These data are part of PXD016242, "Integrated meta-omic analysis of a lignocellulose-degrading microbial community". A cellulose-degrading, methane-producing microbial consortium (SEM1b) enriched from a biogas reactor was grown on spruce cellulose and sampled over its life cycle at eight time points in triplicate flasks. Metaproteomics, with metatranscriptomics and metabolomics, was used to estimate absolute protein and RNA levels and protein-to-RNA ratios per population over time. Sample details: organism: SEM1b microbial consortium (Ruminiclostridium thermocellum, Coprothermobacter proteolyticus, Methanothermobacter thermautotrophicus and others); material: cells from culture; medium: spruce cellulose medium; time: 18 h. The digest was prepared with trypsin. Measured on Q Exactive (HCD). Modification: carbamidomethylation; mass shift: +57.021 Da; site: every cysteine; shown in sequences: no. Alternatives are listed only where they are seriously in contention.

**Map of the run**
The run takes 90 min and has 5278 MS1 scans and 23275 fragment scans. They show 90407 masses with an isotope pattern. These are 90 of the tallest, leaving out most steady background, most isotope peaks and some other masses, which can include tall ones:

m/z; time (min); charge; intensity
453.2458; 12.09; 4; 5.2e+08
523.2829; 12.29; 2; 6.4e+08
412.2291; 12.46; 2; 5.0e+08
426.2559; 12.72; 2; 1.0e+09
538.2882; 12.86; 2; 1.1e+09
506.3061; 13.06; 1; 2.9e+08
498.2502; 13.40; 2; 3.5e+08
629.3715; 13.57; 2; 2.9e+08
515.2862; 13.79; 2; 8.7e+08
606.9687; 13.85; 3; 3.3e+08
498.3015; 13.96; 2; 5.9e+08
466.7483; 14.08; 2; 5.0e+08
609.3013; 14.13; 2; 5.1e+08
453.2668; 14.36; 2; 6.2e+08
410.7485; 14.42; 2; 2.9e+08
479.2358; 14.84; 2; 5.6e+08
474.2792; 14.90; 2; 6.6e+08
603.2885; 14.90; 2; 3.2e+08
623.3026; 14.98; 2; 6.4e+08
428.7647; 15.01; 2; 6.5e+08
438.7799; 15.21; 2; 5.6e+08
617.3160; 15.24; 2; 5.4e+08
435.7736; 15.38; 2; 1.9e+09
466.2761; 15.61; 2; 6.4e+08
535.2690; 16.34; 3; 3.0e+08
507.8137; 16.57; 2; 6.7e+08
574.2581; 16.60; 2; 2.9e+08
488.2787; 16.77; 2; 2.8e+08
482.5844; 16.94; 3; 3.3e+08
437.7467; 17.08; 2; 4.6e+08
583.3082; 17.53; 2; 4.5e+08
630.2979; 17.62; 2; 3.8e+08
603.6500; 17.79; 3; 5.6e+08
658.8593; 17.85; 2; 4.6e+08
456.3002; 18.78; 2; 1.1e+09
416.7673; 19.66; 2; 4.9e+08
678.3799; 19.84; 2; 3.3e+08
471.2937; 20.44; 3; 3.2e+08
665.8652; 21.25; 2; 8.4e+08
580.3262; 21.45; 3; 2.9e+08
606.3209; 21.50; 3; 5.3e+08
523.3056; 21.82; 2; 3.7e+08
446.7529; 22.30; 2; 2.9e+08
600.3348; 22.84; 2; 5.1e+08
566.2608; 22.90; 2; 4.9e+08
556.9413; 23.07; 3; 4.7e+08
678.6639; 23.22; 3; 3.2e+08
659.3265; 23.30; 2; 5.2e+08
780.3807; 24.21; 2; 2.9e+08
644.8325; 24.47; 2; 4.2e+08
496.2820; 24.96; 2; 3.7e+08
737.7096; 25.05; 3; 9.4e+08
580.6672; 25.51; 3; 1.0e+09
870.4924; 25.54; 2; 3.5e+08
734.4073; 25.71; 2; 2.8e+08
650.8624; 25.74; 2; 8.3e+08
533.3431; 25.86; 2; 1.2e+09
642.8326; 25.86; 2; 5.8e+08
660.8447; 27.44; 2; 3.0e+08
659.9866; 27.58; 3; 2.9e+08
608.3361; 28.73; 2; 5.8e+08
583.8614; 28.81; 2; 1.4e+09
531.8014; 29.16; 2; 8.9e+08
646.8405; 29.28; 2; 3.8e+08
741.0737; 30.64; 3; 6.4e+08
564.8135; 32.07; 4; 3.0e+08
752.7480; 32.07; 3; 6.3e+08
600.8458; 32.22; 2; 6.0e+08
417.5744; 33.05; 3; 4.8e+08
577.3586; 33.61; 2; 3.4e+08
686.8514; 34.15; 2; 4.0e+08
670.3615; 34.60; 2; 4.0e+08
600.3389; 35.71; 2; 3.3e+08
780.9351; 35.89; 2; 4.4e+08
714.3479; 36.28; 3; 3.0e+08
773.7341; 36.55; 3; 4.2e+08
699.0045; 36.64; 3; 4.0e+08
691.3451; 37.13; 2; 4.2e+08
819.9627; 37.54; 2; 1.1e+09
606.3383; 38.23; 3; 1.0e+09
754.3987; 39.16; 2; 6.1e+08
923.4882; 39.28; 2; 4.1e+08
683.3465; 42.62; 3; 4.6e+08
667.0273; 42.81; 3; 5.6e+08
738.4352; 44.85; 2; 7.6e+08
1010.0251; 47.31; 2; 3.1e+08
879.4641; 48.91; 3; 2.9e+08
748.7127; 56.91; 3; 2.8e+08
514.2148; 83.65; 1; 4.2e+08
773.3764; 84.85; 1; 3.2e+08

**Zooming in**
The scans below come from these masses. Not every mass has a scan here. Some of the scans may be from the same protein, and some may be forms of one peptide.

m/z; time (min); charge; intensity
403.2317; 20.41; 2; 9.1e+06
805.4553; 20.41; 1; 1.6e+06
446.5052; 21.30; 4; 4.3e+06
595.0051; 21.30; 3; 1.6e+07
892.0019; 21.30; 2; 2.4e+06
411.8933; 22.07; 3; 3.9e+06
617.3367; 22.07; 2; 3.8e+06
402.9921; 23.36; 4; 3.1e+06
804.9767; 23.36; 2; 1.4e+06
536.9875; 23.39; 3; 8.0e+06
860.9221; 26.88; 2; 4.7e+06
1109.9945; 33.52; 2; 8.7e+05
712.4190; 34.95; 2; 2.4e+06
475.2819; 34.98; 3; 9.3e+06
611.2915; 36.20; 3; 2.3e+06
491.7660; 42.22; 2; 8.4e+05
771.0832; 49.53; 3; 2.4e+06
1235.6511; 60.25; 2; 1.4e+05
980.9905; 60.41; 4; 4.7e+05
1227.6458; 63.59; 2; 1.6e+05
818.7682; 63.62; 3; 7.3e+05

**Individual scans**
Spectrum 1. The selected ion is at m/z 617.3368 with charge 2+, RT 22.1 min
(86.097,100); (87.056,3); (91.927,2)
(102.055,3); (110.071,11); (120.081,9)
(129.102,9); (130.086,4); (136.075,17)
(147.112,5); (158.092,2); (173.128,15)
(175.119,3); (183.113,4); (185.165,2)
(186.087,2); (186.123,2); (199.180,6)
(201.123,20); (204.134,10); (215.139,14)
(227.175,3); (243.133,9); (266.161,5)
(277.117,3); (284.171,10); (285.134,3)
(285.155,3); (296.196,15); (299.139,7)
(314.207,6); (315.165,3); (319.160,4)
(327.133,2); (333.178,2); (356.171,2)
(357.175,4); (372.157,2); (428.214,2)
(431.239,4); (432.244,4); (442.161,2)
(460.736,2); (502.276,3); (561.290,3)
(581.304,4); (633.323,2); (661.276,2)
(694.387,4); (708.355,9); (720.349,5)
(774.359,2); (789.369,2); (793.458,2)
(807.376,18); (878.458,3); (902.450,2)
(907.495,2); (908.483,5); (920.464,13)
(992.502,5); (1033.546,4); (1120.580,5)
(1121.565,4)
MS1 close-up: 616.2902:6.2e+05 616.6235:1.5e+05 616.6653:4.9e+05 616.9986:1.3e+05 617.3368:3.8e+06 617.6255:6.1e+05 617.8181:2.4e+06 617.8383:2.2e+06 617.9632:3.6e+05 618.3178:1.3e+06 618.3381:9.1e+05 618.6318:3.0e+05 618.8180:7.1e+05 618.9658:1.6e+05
Peak labels:
- Imm-L/I, 86.10
- b2, 201.12
- y7, 807.38
- a2, 173.13
- b3-H2O, 296.20
- y8, 920.46
- Imm-H, 110.07
- y2, 284.17
- Imm-F, 120.08
- y1-H2O, 129.10
- b3, 314.21
- IL-CO internal, 199.18
- y6, 720.35
- y1, 147.11
- y2-H2O, 266.16
- y10, 1120.58
- y9, 1033.55
- y3, 431.24
- y1-NH3, 130.09
- b2-H2O, 183.11
- y4, 502.28
- FH internal, 285.13
- IL internal, 227.18
- AFH internal, 356.17
- y8²⁺, 460.74
- y8-H2O, 902.45
- y7-H2O, 789.37
Best hit: ISILSSMAFHK
Posterior probability: 99%

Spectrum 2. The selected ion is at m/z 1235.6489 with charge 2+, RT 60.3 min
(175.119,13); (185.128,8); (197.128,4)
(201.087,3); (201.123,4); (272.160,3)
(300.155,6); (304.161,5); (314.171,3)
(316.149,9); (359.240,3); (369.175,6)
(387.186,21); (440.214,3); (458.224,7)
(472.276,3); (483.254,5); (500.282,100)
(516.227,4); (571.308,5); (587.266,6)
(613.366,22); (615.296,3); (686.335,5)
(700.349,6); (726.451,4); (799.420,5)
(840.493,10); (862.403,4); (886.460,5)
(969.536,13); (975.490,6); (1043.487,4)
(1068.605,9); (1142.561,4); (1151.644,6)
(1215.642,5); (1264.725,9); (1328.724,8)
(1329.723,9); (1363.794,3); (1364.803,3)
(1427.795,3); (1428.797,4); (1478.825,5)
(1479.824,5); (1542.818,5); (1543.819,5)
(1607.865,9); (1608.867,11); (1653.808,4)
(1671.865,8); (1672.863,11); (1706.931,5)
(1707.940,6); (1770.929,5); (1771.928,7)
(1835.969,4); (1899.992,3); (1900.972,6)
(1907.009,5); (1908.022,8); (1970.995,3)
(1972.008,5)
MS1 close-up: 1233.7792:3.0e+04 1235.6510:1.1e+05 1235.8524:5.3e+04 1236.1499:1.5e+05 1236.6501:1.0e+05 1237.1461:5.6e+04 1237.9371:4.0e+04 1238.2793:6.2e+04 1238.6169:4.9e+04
Peak labels:
- y4, 500.28
- y5, 613.37
- b4, 387.19
- y1, 175.12
- y8, 969.54
- y14-CH4SO iso1, 1608.87
- y14 iso1, 1672.86
- y7, 840.49
- y9, 1068.61
- y11-CH4SO, 1264.73
- y14-CH4SO, 1607.87
- y11 iso1, 1329.72
- ISD internal, 316.15
- y14, 1671.87
- b2, 185.13
- y17-CH4SO iso1, 1908.02
- y11, 1328.72
- y15 iso1, 1771.93
- y10-CH4SO, 1151.64
- b7, 700.35
- b4-H2O, 369.18
- y15-CH4SO iso1, 1707.94
- DIA internal, 300.16
- y13-CH4SO iso1, 1479.82
- b18 iso1, 1972.01
- y13 iso1, 1543.82
- y2, 304.16
- y15, 1770.93
- y13, 1542.82
- b8, 799.42
- y17-CH4SO, 1907.01
- y10, 1215.64
- y4-NH3, 483.25
- y15-CH4SO, 1706.93
- y13-CH4SO, 1478.83
- b6, 571.31
- y6, 726.45
- y16-CH4SO, 1835.97
- IS internal, 201.12
- b11, 1142.56
- b10, 1043.49
- PV internal, 197.13
- y12 iso1, 1428.80
- b18, 1971.00
- y12-CH4SO iso1, 1364.80
- y12, 1427.80
- AE internal, 201.09
- IAE internal, 314.17
- y12-CH4SO, 1363.79
- b3, 272.16
Best hit: AISDIAEVEDVLM(+15.99)VENIIPVER
Posterior probability: 85%
Runners-up: AISDAIEVEDVLM(+15.99)VENIIPVER (5%)

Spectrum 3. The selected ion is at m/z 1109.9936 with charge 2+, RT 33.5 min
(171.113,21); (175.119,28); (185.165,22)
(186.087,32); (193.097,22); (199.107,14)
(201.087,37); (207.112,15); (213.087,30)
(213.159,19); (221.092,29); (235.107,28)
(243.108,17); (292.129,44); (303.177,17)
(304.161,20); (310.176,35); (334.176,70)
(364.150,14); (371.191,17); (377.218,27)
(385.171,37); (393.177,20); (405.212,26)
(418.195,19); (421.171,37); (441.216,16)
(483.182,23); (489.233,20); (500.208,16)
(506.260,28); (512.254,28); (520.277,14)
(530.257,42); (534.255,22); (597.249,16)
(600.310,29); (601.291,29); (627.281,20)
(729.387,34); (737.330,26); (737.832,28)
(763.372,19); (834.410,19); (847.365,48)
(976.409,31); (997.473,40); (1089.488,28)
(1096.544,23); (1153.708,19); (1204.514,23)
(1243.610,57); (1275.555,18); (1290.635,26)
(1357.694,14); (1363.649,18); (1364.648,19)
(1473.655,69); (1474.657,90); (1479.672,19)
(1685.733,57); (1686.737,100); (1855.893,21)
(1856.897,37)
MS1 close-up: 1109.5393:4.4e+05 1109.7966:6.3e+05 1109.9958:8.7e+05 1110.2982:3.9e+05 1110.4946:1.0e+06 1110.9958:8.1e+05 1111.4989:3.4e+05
Peak labels:
- y15 iso1, 1686.74
- y13 iso1, 1474.66
- b3, 334.18
- y13, 1473.66
- y15, 1685.73
- y7, 847.37
- GYA internal, 292.13
- GYAE internal, 421.17
- DPTA internal, 385.17
- y2, 310.18
- y8, 976.41
- y9, 1089.49
- a5, 506.26
- y4, 512.25
- y13²⁺ iso1, 737.83
- a4, 377.22
- b4, 405.21
- y13²⁺, 737.33
- y10, 1204.51
- b5, 534.26
- b2, 171.11
- y5, 627.28
- y11, 1275.56
- PDPTAD internal, 597.25
- y3, 441.22
- YAE internal, 364.15
Best hit: LGYAEPDPTADIEGYDAMYK
Posterior probability: 99%

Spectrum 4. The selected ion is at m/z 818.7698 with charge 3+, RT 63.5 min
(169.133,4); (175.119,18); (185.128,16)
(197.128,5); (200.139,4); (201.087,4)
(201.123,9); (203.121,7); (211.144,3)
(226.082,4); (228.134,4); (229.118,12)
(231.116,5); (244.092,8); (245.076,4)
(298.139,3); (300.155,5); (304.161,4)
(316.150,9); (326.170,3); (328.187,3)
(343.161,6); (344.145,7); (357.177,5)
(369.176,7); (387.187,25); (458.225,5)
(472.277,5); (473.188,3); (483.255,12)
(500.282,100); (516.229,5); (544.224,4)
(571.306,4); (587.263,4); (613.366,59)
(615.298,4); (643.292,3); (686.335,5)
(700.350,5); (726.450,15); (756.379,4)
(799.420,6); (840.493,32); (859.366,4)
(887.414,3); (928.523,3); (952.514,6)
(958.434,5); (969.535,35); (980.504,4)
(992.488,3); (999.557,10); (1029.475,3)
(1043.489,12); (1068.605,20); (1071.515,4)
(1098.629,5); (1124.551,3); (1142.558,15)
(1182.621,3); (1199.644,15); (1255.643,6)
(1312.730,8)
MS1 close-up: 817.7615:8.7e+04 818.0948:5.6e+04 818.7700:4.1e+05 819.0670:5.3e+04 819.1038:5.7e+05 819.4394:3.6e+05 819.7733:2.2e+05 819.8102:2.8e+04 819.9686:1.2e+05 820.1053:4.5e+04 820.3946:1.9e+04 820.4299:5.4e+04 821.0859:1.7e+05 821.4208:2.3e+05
Against scan 2, this peptide measures about 16.00 Da lighter. Shared peaks include that scan's y1, y2, y4, y5, y6, y7, y8 and y9. Shifted by that mass: scan 2's y10 to 1199.64, y11 to 1312.73.
Peak labels:
- y4, 500.28
- y5, 613.37
- y8, 969.54
- y7, 840.49
- b4, 387.19
- y9, 1068.61
- y1, 175.12
- b2, 185.13
- y10, 1199.64
- y6, 726.45
- b11, 1142.56
- DI internal, 229.12
- b10, 1043.49
- y4-NH3, 483.26
- ISD internal, 316.15
- IS internal, 201.12
- y11, 1312.73
- EN internal, 244.09
- MV-CO internal, 203.12
- VED internal, 344.15
- b4-H2O, 369.18
- b8, 799.42
- b12, 1255.64
- VEN internal, 343.16
- y8-NH3, 952.51
- ENI internal, 357.18
- b7, 700.35
- MV internal, 231.12
- PV internal, 197.13
- DIA internal, 300.16
- ED internal, 245.08
- NI internal, 228.13
- PV-CO internal, 169.13
- AE internal, 201.09
- y2, 304.16
- b6, 571.31
- NI-CO internal, 200.14
- EN-H2O internal, 226.08
- y10-NH3, 1182.62
- IP internal, 211.14
- EVED internal, 473.19
- PVE internal, 326.17
- b11-H2O, 1124.55
- DVL internal, 328.19
- ISD-H2O internal, 298.14
Best hit: AISDIAEVEDVLMVENIIPVER
Posterior probability: 90%

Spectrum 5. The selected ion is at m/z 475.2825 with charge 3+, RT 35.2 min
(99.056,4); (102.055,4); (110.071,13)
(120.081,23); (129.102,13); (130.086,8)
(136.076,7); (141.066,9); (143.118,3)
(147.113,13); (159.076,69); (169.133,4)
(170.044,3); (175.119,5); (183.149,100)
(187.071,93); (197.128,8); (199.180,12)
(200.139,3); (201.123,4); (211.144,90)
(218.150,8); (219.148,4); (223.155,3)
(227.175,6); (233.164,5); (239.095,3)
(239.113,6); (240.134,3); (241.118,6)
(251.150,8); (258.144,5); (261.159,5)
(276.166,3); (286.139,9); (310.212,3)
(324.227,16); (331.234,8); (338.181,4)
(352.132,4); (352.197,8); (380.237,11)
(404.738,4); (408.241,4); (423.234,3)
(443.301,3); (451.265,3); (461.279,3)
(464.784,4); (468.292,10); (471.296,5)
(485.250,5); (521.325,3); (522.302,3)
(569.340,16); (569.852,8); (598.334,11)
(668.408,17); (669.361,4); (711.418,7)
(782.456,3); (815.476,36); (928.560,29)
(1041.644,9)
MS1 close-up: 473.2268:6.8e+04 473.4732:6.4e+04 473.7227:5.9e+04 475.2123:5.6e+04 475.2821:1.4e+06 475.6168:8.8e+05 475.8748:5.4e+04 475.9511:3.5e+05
Peak labels:
- PL-CO internal, 183.15
- b2, 187.07
- PL internal, 211.14
- a2, 159.08
- y7, 815.48
- y8, 928.56
- Imm-F, 120.08
- y6, 668.41
- PLI internal, 324.23
- y5, 569.34
- Imm-H, 110.07
- y1, 147.11
- y1-H2O, 129.10
- LI-CO internal, 199.18
- y10³⁺, 380.24
- y4, 468.29
- y9, 1041.64
- b3, 286.14
- y2, 218.15
- y1-NH3, 130.09
- y3, 331.23
- THL internal, 352.20
- VP internal, 197.13
- HL internal, 251.15
- y10²⁺, 569.85
- TH internal, 239.11
- LI internal, 227.18
- IF-CO internal, 233.16
- a3, 258.14
- FVTH internal, 485.25
- IF internal, 261.16
- PLIF internal, 471.30
- y8²⁺, 464.78
- y2-NH3, 201.12
- y7²⁺, 408.24
- VTH internal, 338.18
- VP-CO internal, 169.13
- VPL internal, 310.21
- y2-H2O, 200.14
- y4-NH3, 451.27
- THLA internal, 423.23
- y5-H2O²⁺, 276.17
- y9²⁺, 521.33
- HL-CO internal, 223.16
Best hit: DAVPLIFVTHLAK
Posterior probability: 99%

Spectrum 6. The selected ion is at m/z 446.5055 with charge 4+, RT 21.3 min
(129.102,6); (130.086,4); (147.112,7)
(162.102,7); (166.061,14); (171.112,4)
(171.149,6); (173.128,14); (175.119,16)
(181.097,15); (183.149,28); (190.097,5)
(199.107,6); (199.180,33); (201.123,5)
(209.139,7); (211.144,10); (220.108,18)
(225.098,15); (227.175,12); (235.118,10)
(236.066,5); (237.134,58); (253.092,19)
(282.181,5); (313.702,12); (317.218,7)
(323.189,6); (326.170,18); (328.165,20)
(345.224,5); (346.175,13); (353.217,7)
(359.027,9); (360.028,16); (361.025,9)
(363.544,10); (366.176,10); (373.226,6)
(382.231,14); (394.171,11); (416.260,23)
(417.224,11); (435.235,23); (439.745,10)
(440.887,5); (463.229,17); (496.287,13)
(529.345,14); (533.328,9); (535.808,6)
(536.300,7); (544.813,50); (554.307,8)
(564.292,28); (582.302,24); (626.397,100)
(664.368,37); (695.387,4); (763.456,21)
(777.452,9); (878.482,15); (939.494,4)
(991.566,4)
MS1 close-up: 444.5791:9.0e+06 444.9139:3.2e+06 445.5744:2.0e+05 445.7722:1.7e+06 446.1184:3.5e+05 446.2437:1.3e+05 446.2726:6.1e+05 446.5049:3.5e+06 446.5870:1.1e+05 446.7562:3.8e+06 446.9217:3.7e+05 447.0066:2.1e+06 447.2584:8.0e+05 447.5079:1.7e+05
Peak labels:
- y6, 626.40
- b2, 237.13
- y10²⁺, 544.81
- IP-CO internal, 183.15
- b5-H2O, 564.29
- b5, 582.30
- b4, 435.24
- y4, 416.26
- y7, 763.46
- PTF-H2O internal, 328.17
- DH internal, 253.09
- PLD internal, 326.17
- PLDH internal, 463.23
- y1, 175.12
- DH-CO internal, 225.10
- y8, 878.48
- PT-H2O internal, 181.10
- y5, 529.35
- y7²⁺, 382.23
- PTF internal, 346.18
- y9²⁺, 496.29
- y6²⁺, 313.70
- b4-H2O, 417.22
- HP internal, 235.12
- IP internal, 211.14
- LDH internal, 366.18
- y8²⁺, 439.75
- y10³⁺, 363.54
- a5, 554.31
- a2, 209.14
- y10-NH3²⁺, 536.30
- PLAA internal, 353.22
- y10-H2O²⁺, 535.81
- PT internal, 199.11
- PLA internal, 282.18
- y3, 345.22
- b6, 695.39
- y9, 991.57
- AV internal, 171.11
Best hit: VHPTFIPLDHPLAAVR
Posterior probability: 99%

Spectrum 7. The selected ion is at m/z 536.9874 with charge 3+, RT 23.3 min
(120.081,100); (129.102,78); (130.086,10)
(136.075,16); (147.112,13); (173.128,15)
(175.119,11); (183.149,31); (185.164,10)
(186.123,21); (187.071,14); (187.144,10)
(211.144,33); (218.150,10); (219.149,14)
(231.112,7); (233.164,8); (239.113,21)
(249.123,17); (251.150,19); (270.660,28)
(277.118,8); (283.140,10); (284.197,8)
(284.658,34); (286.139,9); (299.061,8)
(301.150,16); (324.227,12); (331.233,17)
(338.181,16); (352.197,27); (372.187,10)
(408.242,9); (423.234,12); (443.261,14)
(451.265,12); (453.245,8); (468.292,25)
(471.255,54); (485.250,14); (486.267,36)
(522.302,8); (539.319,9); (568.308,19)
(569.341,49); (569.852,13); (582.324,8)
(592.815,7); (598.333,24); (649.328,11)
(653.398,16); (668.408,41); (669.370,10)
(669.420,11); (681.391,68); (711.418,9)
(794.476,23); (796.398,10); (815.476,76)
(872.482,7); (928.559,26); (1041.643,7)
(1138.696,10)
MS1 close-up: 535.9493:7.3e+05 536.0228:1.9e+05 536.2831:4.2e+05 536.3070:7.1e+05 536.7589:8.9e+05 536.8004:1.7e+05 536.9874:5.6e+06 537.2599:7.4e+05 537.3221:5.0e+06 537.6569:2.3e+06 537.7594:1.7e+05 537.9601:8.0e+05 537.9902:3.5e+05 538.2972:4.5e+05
Compared with scan 5, the neutral mass is about 185.11 Da heavier. The peaks in common include that scan's y4, y5, y6, y7, y7²⁺, y8, y9 and y10²⁺. Moved by the same mass: that scan's b2 to 372.19 (b4 here), b3 to 471.26 (b5 here).
Peak labels:
- Imm-F, 120.08
- y1-H2O, 129.10
- y7, 815.48
- b7, 681.39
- b5, 471.26
- y5, 569.34
- y6, 668.41
- b6²⁺, 284.66
- PL internal, 211.14
- PL-CO internal, 183.15
- THL internal, 352.20
- y8, 928.56
- y4, 468.29
- b8, 794.48
- b2, 186.12
- TH internal, 239.11
- b6, 568.31
- HL internal, 251.15
- y3, 331.23
- a7, 653.40
- b3, 301.15
- VTH internal, 338.18
- DA internal, 187.07
- FVTH internal, 485.25
- a5, 443.26
- y10²⁺, 569.85
- y1, 147.11
- y4-NH3, 451.27
- THLA internal, 423.23
- PLI internal, 324.23
- y10, 1138.70
- y1-NH3, 130.09
- y2, 218.15
- b4, 372.19
- b3-H2O, 283.14
- y7²⁺, 408.24
- DAV internal, 286.14
- b5-H2O, 453.25
- y9, 1041.64
Best hit: GKDAVPLIFVTHLAK
Posterior probability: 99%

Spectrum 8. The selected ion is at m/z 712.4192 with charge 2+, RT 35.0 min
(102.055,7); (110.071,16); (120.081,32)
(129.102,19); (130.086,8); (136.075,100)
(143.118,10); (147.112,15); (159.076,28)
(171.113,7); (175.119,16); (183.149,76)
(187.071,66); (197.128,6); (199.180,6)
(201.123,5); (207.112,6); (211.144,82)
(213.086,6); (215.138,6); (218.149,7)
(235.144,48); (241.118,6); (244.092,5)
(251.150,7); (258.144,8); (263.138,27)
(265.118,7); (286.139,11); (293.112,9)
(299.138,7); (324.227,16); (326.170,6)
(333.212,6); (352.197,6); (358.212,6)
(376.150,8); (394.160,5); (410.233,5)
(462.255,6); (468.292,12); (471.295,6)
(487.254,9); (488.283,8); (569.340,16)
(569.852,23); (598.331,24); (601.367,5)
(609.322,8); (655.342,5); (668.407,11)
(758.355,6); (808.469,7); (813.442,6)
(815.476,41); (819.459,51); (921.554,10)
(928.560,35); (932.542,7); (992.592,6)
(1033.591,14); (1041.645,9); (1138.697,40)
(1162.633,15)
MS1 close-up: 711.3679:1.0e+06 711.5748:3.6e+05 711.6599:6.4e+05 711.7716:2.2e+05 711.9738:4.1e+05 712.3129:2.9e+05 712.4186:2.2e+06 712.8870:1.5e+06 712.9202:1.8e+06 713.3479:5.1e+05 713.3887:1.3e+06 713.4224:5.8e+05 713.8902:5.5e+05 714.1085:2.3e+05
Same neutral mass as scan 5, at another charge and at about the same time. Recurring here: that scan's y2, y4, y5, y6, y7, y8, y9 and y10²⁺.
Peak labels:
- b2, 187.07
- y7, 815.48
- y10, 1138.70
- y8, 928.56
- Imm-F, 120.08
- a2, 159.08
- y10²⁺, 569.85
- y1-H2O, 129.10
- y5, 569.34
- PLI internal, 324.23
- Imm-H, 110.07
- y1, 147.11
- y4, 468.29
- b3, 286.14
- y6, 668.41
- y9, 1041.65
- y1-NH3, 130.09
- a3, 258.14
- y2, 218.15
- PLIF internal, 471.30
- THL internal, 352.20
- y2-NH3, 201.12
Best hit: DAVPLIFVTHLAK
Posterior probability: 99%
Probable second peptide in the scan: VYETLPLFESVK (2+), giving b2 263.14, y3 333.21, y4 462.26, y5 609.32, y7 819.46, y8 932.54, y9 1033.59, y10 1162.63

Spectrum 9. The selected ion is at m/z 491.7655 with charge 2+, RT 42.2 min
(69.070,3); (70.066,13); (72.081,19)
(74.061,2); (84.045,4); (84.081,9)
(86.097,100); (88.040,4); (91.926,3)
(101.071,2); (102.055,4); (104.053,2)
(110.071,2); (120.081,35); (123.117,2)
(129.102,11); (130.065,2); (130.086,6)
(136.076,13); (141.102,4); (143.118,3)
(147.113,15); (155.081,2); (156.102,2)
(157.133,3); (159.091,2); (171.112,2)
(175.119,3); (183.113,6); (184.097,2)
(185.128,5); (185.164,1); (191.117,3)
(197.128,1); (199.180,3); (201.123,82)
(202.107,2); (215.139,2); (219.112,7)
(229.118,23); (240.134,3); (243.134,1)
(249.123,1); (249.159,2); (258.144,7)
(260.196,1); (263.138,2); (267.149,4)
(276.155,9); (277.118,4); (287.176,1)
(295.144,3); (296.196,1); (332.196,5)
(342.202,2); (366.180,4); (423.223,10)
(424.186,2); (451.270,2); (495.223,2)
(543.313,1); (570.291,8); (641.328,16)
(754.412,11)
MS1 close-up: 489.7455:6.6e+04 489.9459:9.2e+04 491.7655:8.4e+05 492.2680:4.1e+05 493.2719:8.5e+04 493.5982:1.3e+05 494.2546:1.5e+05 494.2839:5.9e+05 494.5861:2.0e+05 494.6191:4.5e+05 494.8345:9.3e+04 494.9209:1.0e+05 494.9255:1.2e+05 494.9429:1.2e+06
Peak labels:
- Imm-L/I, 86.10
- a2, 201.12
- Imm-F, 120.08
- b2, 229.12
- y5, 641.33
- y1, 147.11
- y1-H2O, 129.10
- y6, 754.41
- y3, 423.22
- y2, 276.16
- Imm-K-NH3, 84.08
- y4, 570.29
- AF internal, 219.11
- y2-H2O, 258.14
- y1-NH3, 130.09
- IA internal, 185.13
- IAF internal, 332.20
- FE internal, 277.12
- Imm-E-H2O, 84.05
- Imm-E, 102.06
- a1, 88.04
- AFF internal, 366.18
- FF-CO internal, 267.15
- IA-CO internal, 157.13
- FF internal, 295.14
- AF-CO internal, 191.12
- FFE internal, 424.19
- AFFE internal, 495.22
- b3, 342.20
- FE-CO internal, 249.12
Best hit: DLIAFFEK
Posterior probability: 99%

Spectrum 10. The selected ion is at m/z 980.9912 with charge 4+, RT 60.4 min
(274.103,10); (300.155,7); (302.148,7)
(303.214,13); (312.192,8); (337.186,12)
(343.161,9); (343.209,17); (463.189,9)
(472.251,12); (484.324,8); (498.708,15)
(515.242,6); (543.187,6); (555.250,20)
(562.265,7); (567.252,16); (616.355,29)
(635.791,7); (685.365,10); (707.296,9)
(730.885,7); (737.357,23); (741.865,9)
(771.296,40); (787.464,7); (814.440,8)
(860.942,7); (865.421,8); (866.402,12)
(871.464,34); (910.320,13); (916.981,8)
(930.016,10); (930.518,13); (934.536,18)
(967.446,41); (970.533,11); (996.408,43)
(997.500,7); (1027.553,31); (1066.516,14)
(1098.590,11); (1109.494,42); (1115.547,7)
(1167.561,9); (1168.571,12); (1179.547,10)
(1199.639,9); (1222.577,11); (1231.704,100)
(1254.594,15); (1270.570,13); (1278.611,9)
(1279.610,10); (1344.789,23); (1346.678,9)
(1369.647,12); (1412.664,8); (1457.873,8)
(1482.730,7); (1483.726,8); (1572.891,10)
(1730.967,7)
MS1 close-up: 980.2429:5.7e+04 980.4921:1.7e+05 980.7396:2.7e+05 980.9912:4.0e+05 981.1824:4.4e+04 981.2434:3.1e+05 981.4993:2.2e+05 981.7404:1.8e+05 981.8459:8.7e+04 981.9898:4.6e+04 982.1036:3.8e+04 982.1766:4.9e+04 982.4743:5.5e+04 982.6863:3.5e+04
Peak labels:
- y3, 343.21
- y4, 472.25
- y7, 685.37
- y12 iso1, 1279.61
- y11, 1179.55
- y12, 1278.61
- b3, 343.16
- y11-CH4SO, 1115.55
Best hit: NVEVDNSILTDKFEEIVNDPGISIVAEFM(+15.99)GGVEPAR picked at isotope +1
Posterior probability: 55%
Runners-up: none of these (45%)

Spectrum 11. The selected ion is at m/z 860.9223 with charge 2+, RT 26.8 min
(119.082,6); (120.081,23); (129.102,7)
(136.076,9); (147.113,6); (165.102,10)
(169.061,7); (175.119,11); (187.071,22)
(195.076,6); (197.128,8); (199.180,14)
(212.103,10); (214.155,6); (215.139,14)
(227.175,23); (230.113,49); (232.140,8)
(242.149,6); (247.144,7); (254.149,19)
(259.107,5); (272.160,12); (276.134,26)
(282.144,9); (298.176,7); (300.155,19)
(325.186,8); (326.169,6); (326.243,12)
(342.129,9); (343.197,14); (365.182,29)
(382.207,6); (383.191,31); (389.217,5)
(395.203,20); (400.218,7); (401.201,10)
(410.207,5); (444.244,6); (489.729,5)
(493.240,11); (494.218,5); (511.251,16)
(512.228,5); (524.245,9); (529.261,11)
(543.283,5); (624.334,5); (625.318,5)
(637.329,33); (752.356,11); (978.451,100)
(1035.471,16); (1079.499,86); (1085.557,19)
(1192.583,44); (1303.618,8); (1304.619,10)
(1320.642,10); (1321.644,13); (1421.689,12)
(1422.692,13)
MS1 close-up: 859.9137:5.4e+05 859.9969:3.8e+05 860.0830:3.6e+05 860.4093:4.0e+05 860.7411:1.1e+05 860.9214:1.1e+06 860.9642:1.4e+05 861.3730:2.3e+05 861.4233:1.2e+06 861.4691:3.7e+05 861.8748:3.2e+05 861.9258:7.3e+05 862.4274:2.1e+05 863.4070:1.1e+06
Peak labels:
- y8, 978.45
- y9, 1079.50
- TQ internal, 230.11
- y10, 1192.58
- y5, 637.33
- b4-H2O, 383.19
- b2, 187.07
- y3, 395.20
- b3, 300.16
- b5-H2O, 511.25
- IT internal, 215.14
- ITQ internal, 343.20
- y11 iso1, 1321.64
- y12 iso1, 1422.69
- y12, 1421.69
- a3, 272.16
- y6, 752.36
- b5, 529.26
- y1, 175.12
- b4, 401.20
- y11, 1320.64
- TQ-H2O internal, 212.10
- y11-NH3 iso1, 1304.62
- PED internal, 342.13
- Imm-Y, 136.08
- y4, 524.25
- b3-H2O, 282.14
- y11-NH3, 1303.62
- y2, 232.14
- IT-H2O internal, 197.13
- ITQ-H2O internal, 325.19
- GITQ internal, 400.22
- b2-H2O, 169.06
- QI internal, 242.15
- TQIT internal, 444.24
- QI-CO internal, 214.16
- y8²⁺, 489.73
- b6-H2O, 624.33
- b6-NH3, 625.32
Best hit: EGITQITPEDIEYGR
Posterior probability: 99%

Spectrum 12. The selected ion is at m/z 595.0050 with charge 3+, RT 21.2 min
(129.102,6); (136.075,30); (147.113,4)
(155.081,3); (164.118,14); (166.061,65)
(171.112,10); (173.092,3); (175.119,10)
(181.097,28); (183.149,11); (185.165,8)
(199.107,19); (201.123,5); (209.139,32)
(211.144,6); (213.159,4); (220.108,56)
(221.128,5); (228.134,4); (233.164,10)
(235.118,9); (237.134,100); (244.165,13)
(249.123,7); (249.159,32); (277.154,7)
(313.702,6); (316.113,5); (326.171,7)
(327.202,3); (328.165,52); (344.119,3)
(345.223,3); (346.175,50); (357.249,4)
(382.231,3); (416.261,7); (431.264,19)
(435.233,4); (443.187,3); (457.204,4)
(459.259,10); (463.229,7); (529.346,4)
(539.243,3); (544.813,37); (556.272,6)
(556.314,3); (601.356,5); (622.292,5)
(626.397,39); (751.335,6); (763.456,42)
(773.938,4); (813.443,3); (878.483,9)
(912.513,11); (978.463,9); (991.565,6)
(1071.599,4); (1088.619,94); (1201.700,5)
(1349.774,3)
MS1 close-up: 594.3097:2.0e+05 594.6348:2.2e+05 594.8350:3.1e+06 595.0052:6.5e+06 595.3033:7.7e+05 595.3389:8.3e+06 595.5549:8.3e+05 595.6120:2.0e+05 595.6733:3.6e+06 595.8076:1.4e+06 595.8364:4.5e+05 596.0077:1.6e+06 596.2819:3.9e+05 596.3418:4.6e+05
Same neutral mass as scan 6, at another charge and at about the same time. Recurring here: scan 6's y5, y6, y6²⁺, y7, y7²⁺, y8, y9 and y10²⁺.
Peak labels:
- b2, 237.13
- y10, 1088.62
- PTF-H2O internal, 328.17
- PTF internal, 346.18
- y7, 763.46
- y6, 626.40
- y10²⁺, 544.81
- a2, 209.14
- PT-H2O internal, 181.10
- PT internal, 199.11
- IP-CO internal, 183.15
- AV internal, 171.11
- y1, 175.12
- PTFI internal, 459.26
- HP internal, 235.12
- y8, 878.48
- y4, 416.26
- PLD internal, 326.17
- TF internal, 249.12
- PLDH internal, 463.23
- y6²⁺, 313.70
- IP internal, 211.14
- y9, 991.57
- y11²⁺, 601.36
- y11, 1201.70
- TF-CO internal, 221.13
- b4, 435.23
- y5, 529.35
- y14²⁺, 773.94
- y10-NH3, 1071.60
- y7²⁺, 382.23
- y3, 345.22
- PTFIP internal, 556.31
Best hit: VHPTFIPLDHPLAAVR
Posterior probability: 99%

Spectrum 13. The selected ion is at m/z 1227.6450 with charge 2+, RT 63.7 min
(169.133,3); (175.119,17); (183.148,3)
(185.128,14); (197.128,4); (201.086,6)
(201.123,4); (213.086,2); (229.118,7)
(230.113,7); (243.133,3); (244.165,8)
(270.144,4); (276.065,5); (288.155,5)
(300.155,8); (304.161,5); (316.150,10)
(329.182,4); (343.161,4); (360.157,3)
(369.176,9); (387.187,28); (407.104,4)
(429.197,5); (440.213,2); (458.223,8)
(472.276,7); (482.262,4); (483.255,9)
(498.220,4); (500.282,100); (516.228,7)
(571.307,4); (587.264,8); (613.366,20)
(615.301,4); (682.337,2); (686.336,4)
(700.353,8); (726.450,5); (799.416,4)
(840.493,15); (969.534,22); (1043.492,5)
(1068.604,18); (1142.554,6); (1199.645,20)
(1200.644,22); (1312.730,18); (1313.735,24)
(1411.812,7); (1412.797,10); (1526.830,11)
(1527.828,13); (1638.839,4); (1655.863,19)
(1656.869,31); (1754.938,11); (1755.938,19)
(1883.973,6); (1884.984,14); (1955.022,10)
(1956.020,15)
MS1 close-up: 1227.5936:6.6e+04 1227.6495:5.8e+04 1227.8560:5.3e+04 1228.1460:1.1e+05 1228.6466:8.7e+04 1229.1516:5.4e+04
Same neutral mass as scan 4, in a different charge state and at about the same time. Recurring here: that scan's y4, y5, y6, y7, y8, y9, y10 and y11.
Peak labels:
- y4, 500.28
- y14 iso1, 1656.87
- b4, 387.19
- y11 iso1, 1313.74
- y8, 969.53
- y10 iso1, 1200.64
- y10, 1199.65
- y5, 613.37
- y14, 1655.86
- y15 iso1, 1755.94
- y11, 1312.73
- y9, 1068.60
- y1, 175.12
- y7, 840.49
- b2, 185.13
- y16 iso1, 1884.98
- y13 iso1, 1527.83
- y13, 1526.83
- y15, 1754.94
- ISD internal, 316.15
- y4-NH3, 483.26
- b4-H2O, 369.18
- a3, 244.17
- b7, 700.35
- DIA internal, 300.16
- DI internal, 229.12
- AE internal, 201.09
- y16, 1883.97
- b11, 1142.55
- b10, 1043.49
- y6, 726.45
- y2, 304.16
- DIAE internal, 429.20
- b5-H2O, 482.26
- b8, 799.42
- b6, 571.31
- y14-NH3, 1638.84
- PV internal, 197.13
- IS internal, 201.12
- VEN internal, 343.16
- MVE internal, 360.16
- PV-CO internal, 169.13
- b7-H2O, 682.34
Best hit: AISDIAEVEDVLMVENIIPVER
Posterior probability: 98%

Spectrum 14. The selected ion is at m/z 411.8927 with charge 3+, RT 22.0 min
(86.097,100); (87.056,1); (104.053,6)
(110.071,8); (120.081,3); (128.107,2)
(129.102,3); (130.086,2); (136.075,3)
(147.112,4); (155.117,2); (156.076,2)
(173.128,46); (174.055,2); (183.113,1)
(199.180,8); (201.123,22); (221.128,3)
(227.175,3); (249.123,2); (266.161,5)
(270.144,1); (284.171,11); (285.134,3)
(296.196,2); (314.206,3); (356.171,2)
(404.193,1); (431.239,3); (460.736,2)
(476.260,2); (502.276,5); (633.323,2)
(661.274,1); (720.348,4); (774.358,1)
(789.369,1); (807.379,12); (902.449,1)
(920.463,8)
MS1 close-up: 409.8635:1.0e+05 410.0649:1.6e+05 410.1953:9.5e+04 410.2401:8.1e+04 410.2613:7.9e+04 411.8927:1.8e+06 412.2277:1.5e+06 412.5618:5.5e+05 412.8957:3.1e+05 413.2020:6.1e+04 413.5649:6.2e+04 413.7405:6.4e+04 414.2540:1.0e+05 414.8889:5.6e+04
The same neutral mass as scan 1, in a different charge state and at about the same time. Recurring here: scan 1's y1, y2, y3, y4, y6, y7, y8 and y8²⁺.
Peak labels:
- Imm-L/I, 86.10
- a2, 173.13
- b2, 201.12
- y7, 807.38
- y2, 284.17
- Imm-H, 110.07
- IL-CO internal, 199.18
- y8, 920.46
- Imm-M, 104.05
- y2-H2O, 266.16
- y4, 502.28
- y6, 720.35
- y1, 147.11
- y1-H2O, 129.10
- y3, 431.24
- IL internal, 227.18
- FH internal, 285.13
- Imm-F, 120.08
- b3, 314.21
- b3-H2O, 296.20
- y8²⁺, 460.74
- AFH internal, 356.17
- y1-NH3, 130.09
- y7-H2O, 789.37
- y8-H2O, 902.45
- b2-H2O, 183.11
- y7²⁺, 404.19
Best hit: ISILSSMAFHK
Posterior probability: 99%

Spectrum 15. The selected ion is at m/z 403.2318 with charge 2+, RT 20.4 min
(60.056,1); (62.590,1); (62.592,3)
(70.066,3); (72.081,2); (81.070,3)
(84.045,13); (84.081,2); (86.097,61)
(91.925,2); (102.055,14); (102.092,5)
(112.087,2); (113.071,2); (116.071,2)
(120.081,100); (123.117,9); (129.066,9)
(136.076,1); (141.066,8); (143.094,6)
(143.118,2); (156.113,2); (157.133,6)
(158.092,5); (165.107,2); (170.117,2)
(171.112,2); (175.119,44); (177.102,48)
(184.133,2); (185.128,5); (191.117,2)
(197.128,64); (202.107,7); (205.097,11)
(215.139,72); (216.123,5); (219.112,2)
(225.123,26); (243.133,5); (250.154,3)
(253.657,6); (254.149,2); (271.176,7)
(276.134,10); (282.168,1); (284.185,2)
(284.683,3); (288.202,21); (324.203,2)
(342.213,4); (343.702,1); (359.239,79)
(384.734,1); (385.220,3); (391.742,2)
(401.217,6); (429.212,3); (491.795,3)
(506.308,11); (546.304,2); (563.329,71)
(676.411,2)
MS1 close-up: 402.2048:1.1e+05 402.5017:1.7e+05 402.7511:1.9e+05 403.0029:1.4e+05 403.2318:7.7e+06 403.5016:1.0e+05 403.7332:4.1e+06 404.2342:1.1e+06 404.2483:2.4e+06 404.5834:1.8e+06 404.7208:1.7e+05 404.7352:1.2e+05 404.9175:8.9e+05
Peak labels:
- Imm-F, 120.08
- y3, 359.24
- a2, 215.14
- y5, 563.33
- Imm-L/I, 86.10
- GF-CO internal, 177.10
- y1, 175.12
- b2-H2O, 225.12
- y2, 288.20
- a1, 102.06
- Imm-E-H2O, 84.05
- y4, 506.31
- GF internal, 205.10
- GFA internal, 276.13
- y2-NH3, 271.18
- AI-CO internal, 157.13
- y4²⁺, 253.66
- b2, 243.13
- AI internal, 185.13
- y1-NH3, 158.09
- y3-NH3, 342.21
- b4-H2O, 429.21
- y6, 676.41
- LG internal, 171.11
- FA-CO internal, 191.12
- FA internal, 219.11
- LG-CO internal, 143.12
- y5-NH3, 546.30
- Imm-R-NH3, 112.09
- y5²⁺, 282.17
Best hit: ELGFAIR
Posterior probability: 99%

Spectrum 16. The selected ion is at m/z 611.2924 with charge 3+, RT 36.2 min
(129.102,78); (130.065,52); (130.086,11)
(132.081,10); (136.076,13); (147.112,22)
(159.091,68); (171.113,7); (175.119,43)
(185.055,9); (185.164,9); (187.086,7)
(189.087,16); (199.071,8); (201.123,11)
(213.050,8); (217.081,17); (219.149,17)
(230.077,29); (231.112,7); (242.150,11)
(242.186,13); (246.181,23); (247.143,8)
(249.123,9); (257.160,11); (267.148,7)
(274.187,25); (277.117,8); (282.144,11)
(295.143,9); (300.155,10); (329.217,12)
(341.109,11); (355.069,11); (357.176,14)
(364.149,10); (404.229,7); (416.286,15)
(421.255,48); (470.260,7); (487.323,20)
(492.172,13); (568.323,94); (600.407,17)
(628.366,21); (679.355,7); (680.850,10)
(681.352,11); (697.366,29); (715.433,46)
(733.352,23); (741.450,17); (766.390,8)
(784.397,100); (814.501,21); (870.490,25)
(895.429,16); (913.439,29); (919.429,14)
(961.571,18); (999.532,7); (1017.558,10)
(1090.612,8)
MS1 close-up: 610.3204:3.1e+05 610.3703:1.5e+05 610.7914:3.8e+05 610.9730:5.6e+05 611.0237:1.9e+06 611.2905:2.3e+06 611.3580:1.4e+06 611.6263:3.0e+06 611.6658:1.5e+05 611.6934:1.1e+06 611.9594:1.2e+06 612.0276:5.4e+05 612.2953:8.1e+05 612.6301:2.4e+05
Peak labels:
- y6, 784.40
- y4, 568.32
- Imm-W, 159.09
- y3, 421.26
- y1, 175.12
- y7, 913.44
- ND internal, 230.08
- y5, 697.37
- y2, 274.19
- b6, 733.35
- FV-CO internal, 219.15
- ES internal, 217.08
- ES-CO internal, 189.09
- y7-H2O, 895.43
- b7, 919.43
- FNDD internal, 492.17
- b2, 242.19
- y2-NH3, 257.16
- SEF internal, 364.15
- EF-CO internal, 249.12
- FF internal, 295.14
- FV internal, 247.14
- ES-H2O internal, 199.07
- y6-H2O, 766.39
- EF internal, 277.12
- y5-H2O, 679.36
- y3-NH3, 404.23
- FF-CO internal, 267.15
Best hit: IKFNDDWESEFFVR
Posterior probability: 99%

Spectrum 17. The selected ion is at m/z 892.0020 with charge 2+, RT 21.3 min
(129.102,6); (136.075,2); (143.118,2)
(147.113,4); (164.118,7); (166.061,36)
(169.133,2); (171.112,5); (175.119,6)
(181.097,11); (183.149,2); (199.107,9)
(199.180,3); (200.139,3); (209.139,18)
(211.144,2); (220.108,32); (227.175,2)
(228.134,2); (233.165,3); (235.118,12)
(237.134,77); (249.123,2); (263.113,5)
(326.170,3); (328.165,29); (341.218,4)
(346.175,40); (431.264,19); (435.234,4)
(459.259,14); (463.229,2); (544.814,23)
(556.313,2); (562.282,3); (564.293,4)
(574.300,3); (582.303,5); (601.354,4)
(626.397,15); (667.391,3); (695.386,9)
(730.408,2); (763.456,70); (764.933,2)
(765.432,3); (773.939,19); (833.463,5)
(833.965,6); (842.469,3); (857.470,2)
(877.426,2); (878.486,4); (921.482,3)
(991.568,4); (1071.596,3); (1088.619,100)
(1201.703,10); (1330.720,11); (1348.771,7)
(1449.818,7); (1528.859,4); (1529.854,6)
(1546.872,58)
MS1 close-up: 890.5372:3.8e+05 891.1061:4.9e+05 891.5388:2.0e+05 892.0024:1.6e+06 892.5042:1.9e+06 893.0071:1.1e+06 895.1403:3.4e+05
Same neutral mass as scan 6, in a different charge state and at about the same time. The peaks in common include that scan's b5, b6, y1, y6, y7, y8, y9 and y10²⁺.
Peak labels:
- y10, 1088.62
- b2, 237.13
- y7, 763.46
- y14, 1546.87
- PTF internal, 346.18
- PTF-H2O internal, 328.17
- y10²⁺, 544.81
- y14²⁺, 773.94
- a2, 209.14
- y6, 626.40
- PTFI internal, 459.26
- HP internal, 235.12
- PT-H2O internal, 181.10
- y11, 1201.70
- b6, 695.39
- PT internal, 199.11
- y12, 1348.77
- y13, 1449.82
- y1, 175.12
- y15-H2O²⁺ iso1, 833.97
- y14-NH3, 1529.85
- AV internal, 171.11
- b5, 582.30
- y15-H2O²⁺, 833.46
- b5-H2O, 564.29
- y8, 878.49
- y11²⁺, 601.35
- y14-H2O, 1528.86
- b4, 435.23
- y9, 991.57
- a6, 667.39
- y15²⁺, 842.47
- PLD internal, 326.17
- y10-NH3, 1071.60
- y14-NH3²⁺, 765.43
- PLDH internal, 463.23
- TF internal, 249.12
- y14-H2O²⁺, 764.93
- AV-CO internal, 143.12
- IP internal, 211.14
- IP-CO internal, 183.15
- PTFIP internal, 556.31
Best hit: VHPTFIPLDHPLAAVR
Posterior probability: 99%

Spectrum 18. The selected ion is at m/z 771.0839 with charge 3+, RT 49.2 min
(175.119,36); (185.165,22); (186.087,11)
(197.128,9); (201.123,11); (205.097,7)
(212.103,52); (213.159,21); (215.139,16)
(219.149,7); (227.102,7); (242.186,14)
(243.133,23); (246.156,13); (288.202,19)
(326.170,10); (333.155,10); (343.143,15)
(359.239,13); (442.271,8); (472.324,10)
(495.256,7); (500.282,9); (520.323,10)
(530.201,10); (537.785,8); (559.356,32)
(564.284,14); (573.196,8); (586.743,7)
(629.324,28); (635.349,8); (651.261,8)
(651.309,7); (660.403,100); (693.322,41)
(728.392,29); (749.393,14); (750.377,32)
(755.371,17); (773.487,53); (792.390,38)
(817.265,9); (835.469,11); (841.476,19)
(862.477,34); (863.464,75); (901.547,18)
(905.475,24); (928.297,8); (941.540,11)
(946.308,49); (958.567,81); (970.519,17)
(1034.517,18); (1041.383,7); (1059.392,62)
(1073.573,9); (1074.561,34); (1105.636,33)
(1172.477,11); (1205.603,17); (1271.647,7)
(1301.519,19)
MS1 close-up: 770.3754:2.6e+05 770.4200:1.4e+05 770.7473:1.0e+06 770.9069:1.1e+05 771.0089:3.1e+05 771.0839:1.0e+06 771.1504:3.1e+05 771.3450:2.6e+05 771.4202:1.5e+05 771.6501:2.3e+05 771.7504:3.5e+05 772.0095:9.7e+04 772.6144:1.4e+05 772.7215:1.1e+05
Peak labels: nothing assigned
Best hit: unknown

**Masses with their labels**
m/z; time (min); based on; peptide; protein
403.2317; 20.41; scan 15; ELGFAIR; Homoserine dehydrogenase (A3DC50)
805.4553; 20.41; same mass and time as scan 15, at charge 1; ELGFAIR; Homoserine dehydrogenase (A3DC50)
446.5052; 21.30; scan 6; VHPTFIPLDHPLAAVR; Homoserine dehydrogenase (A3DC50)
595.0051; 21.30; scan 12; VHPTFIPLDHPLAAVR; Homoserine dehydrogenase (A3DC50)
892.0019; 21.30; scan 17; VHPTFIPLDHPLAAVR; Homoserine dehydrogenase (A3DC50)
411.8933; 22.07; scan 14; ISILSSMAFHK; Homoserine dehydrogenase (A3DC50)
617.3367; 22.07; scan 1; ISILSSMAFHK; Homoserine dehydrogenase (A3DC50)
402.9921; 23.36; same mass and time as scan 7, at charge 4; GKDAVPLIFVTHLAK; Homoserine dehydrogenase (A3DC50)
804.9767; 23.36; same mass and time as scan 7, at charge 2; GKDAVPLIFVTHLAK; Homoserine dehydrogenase (A3DC50)
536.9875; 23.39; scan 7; GKDAVPLIFVTHLAK; Homoserine dehydrogenase (A3DC50)
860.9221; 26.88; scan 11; EGITQITPEDIEYGR; Homoserine dehydrogenase (A3DC50)
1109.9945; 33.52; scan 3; LGYAEPDPTADIEGYDAMYK; Homoserine dehydrogenase (A3DC50)
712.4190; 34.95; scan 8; DAVPLIFVTHLAK; Homoserine dehydrogenase (A3DC50)
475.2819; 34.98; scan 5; DAVPLIFVTHLAK; Homoserine dehydrogenase (A3DC50)
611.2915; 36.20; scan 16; IKFNDDWESEFFVR; Homoserine dehydrogenase (A3DC50)
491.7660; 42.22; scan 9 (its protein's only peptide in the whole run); DLIAFFEK; HI0933 family protein (F4LUW5) (rests on one peptide)
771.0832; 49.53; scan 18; unlabelled; -
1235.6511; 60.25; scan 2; AISDIAEVEDVLM(+15.99)VENIIPVER; Homoserine dehydrogenase (A3DC50)
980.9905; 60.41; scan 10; NVEVDNSILTDKFEEIVNDPGISIVAEFM(+15.99)GGVEPAR picked at isotope +1 (uncertain); Homoserine dehydrogenase (A3DC50), if the peptide is right
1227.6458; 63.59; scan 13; AISDIAEVEDVLMVENIIPVER; Homoserine dehydrogenase (A3DC50)
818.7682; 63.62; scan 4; AISDIAEVEDVLMVENIIPVER; Homoserine dehydrogenase (A3DC50)

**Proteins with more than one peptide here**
- Scans 1, 2, 3, 4, 5, 6, 7, 8, 11, 12, 13, 14, 15, 16 and 17: 9 peptides of Homoserine dehydrogenase (Cthe_0290, A3DC50, Acetivibrio thermocellus). These scans cover residues 186-216, 226-247, 263-278, 340-353, 386-400 and 407-428 of its 428 residues. Scan 10 may belong here too.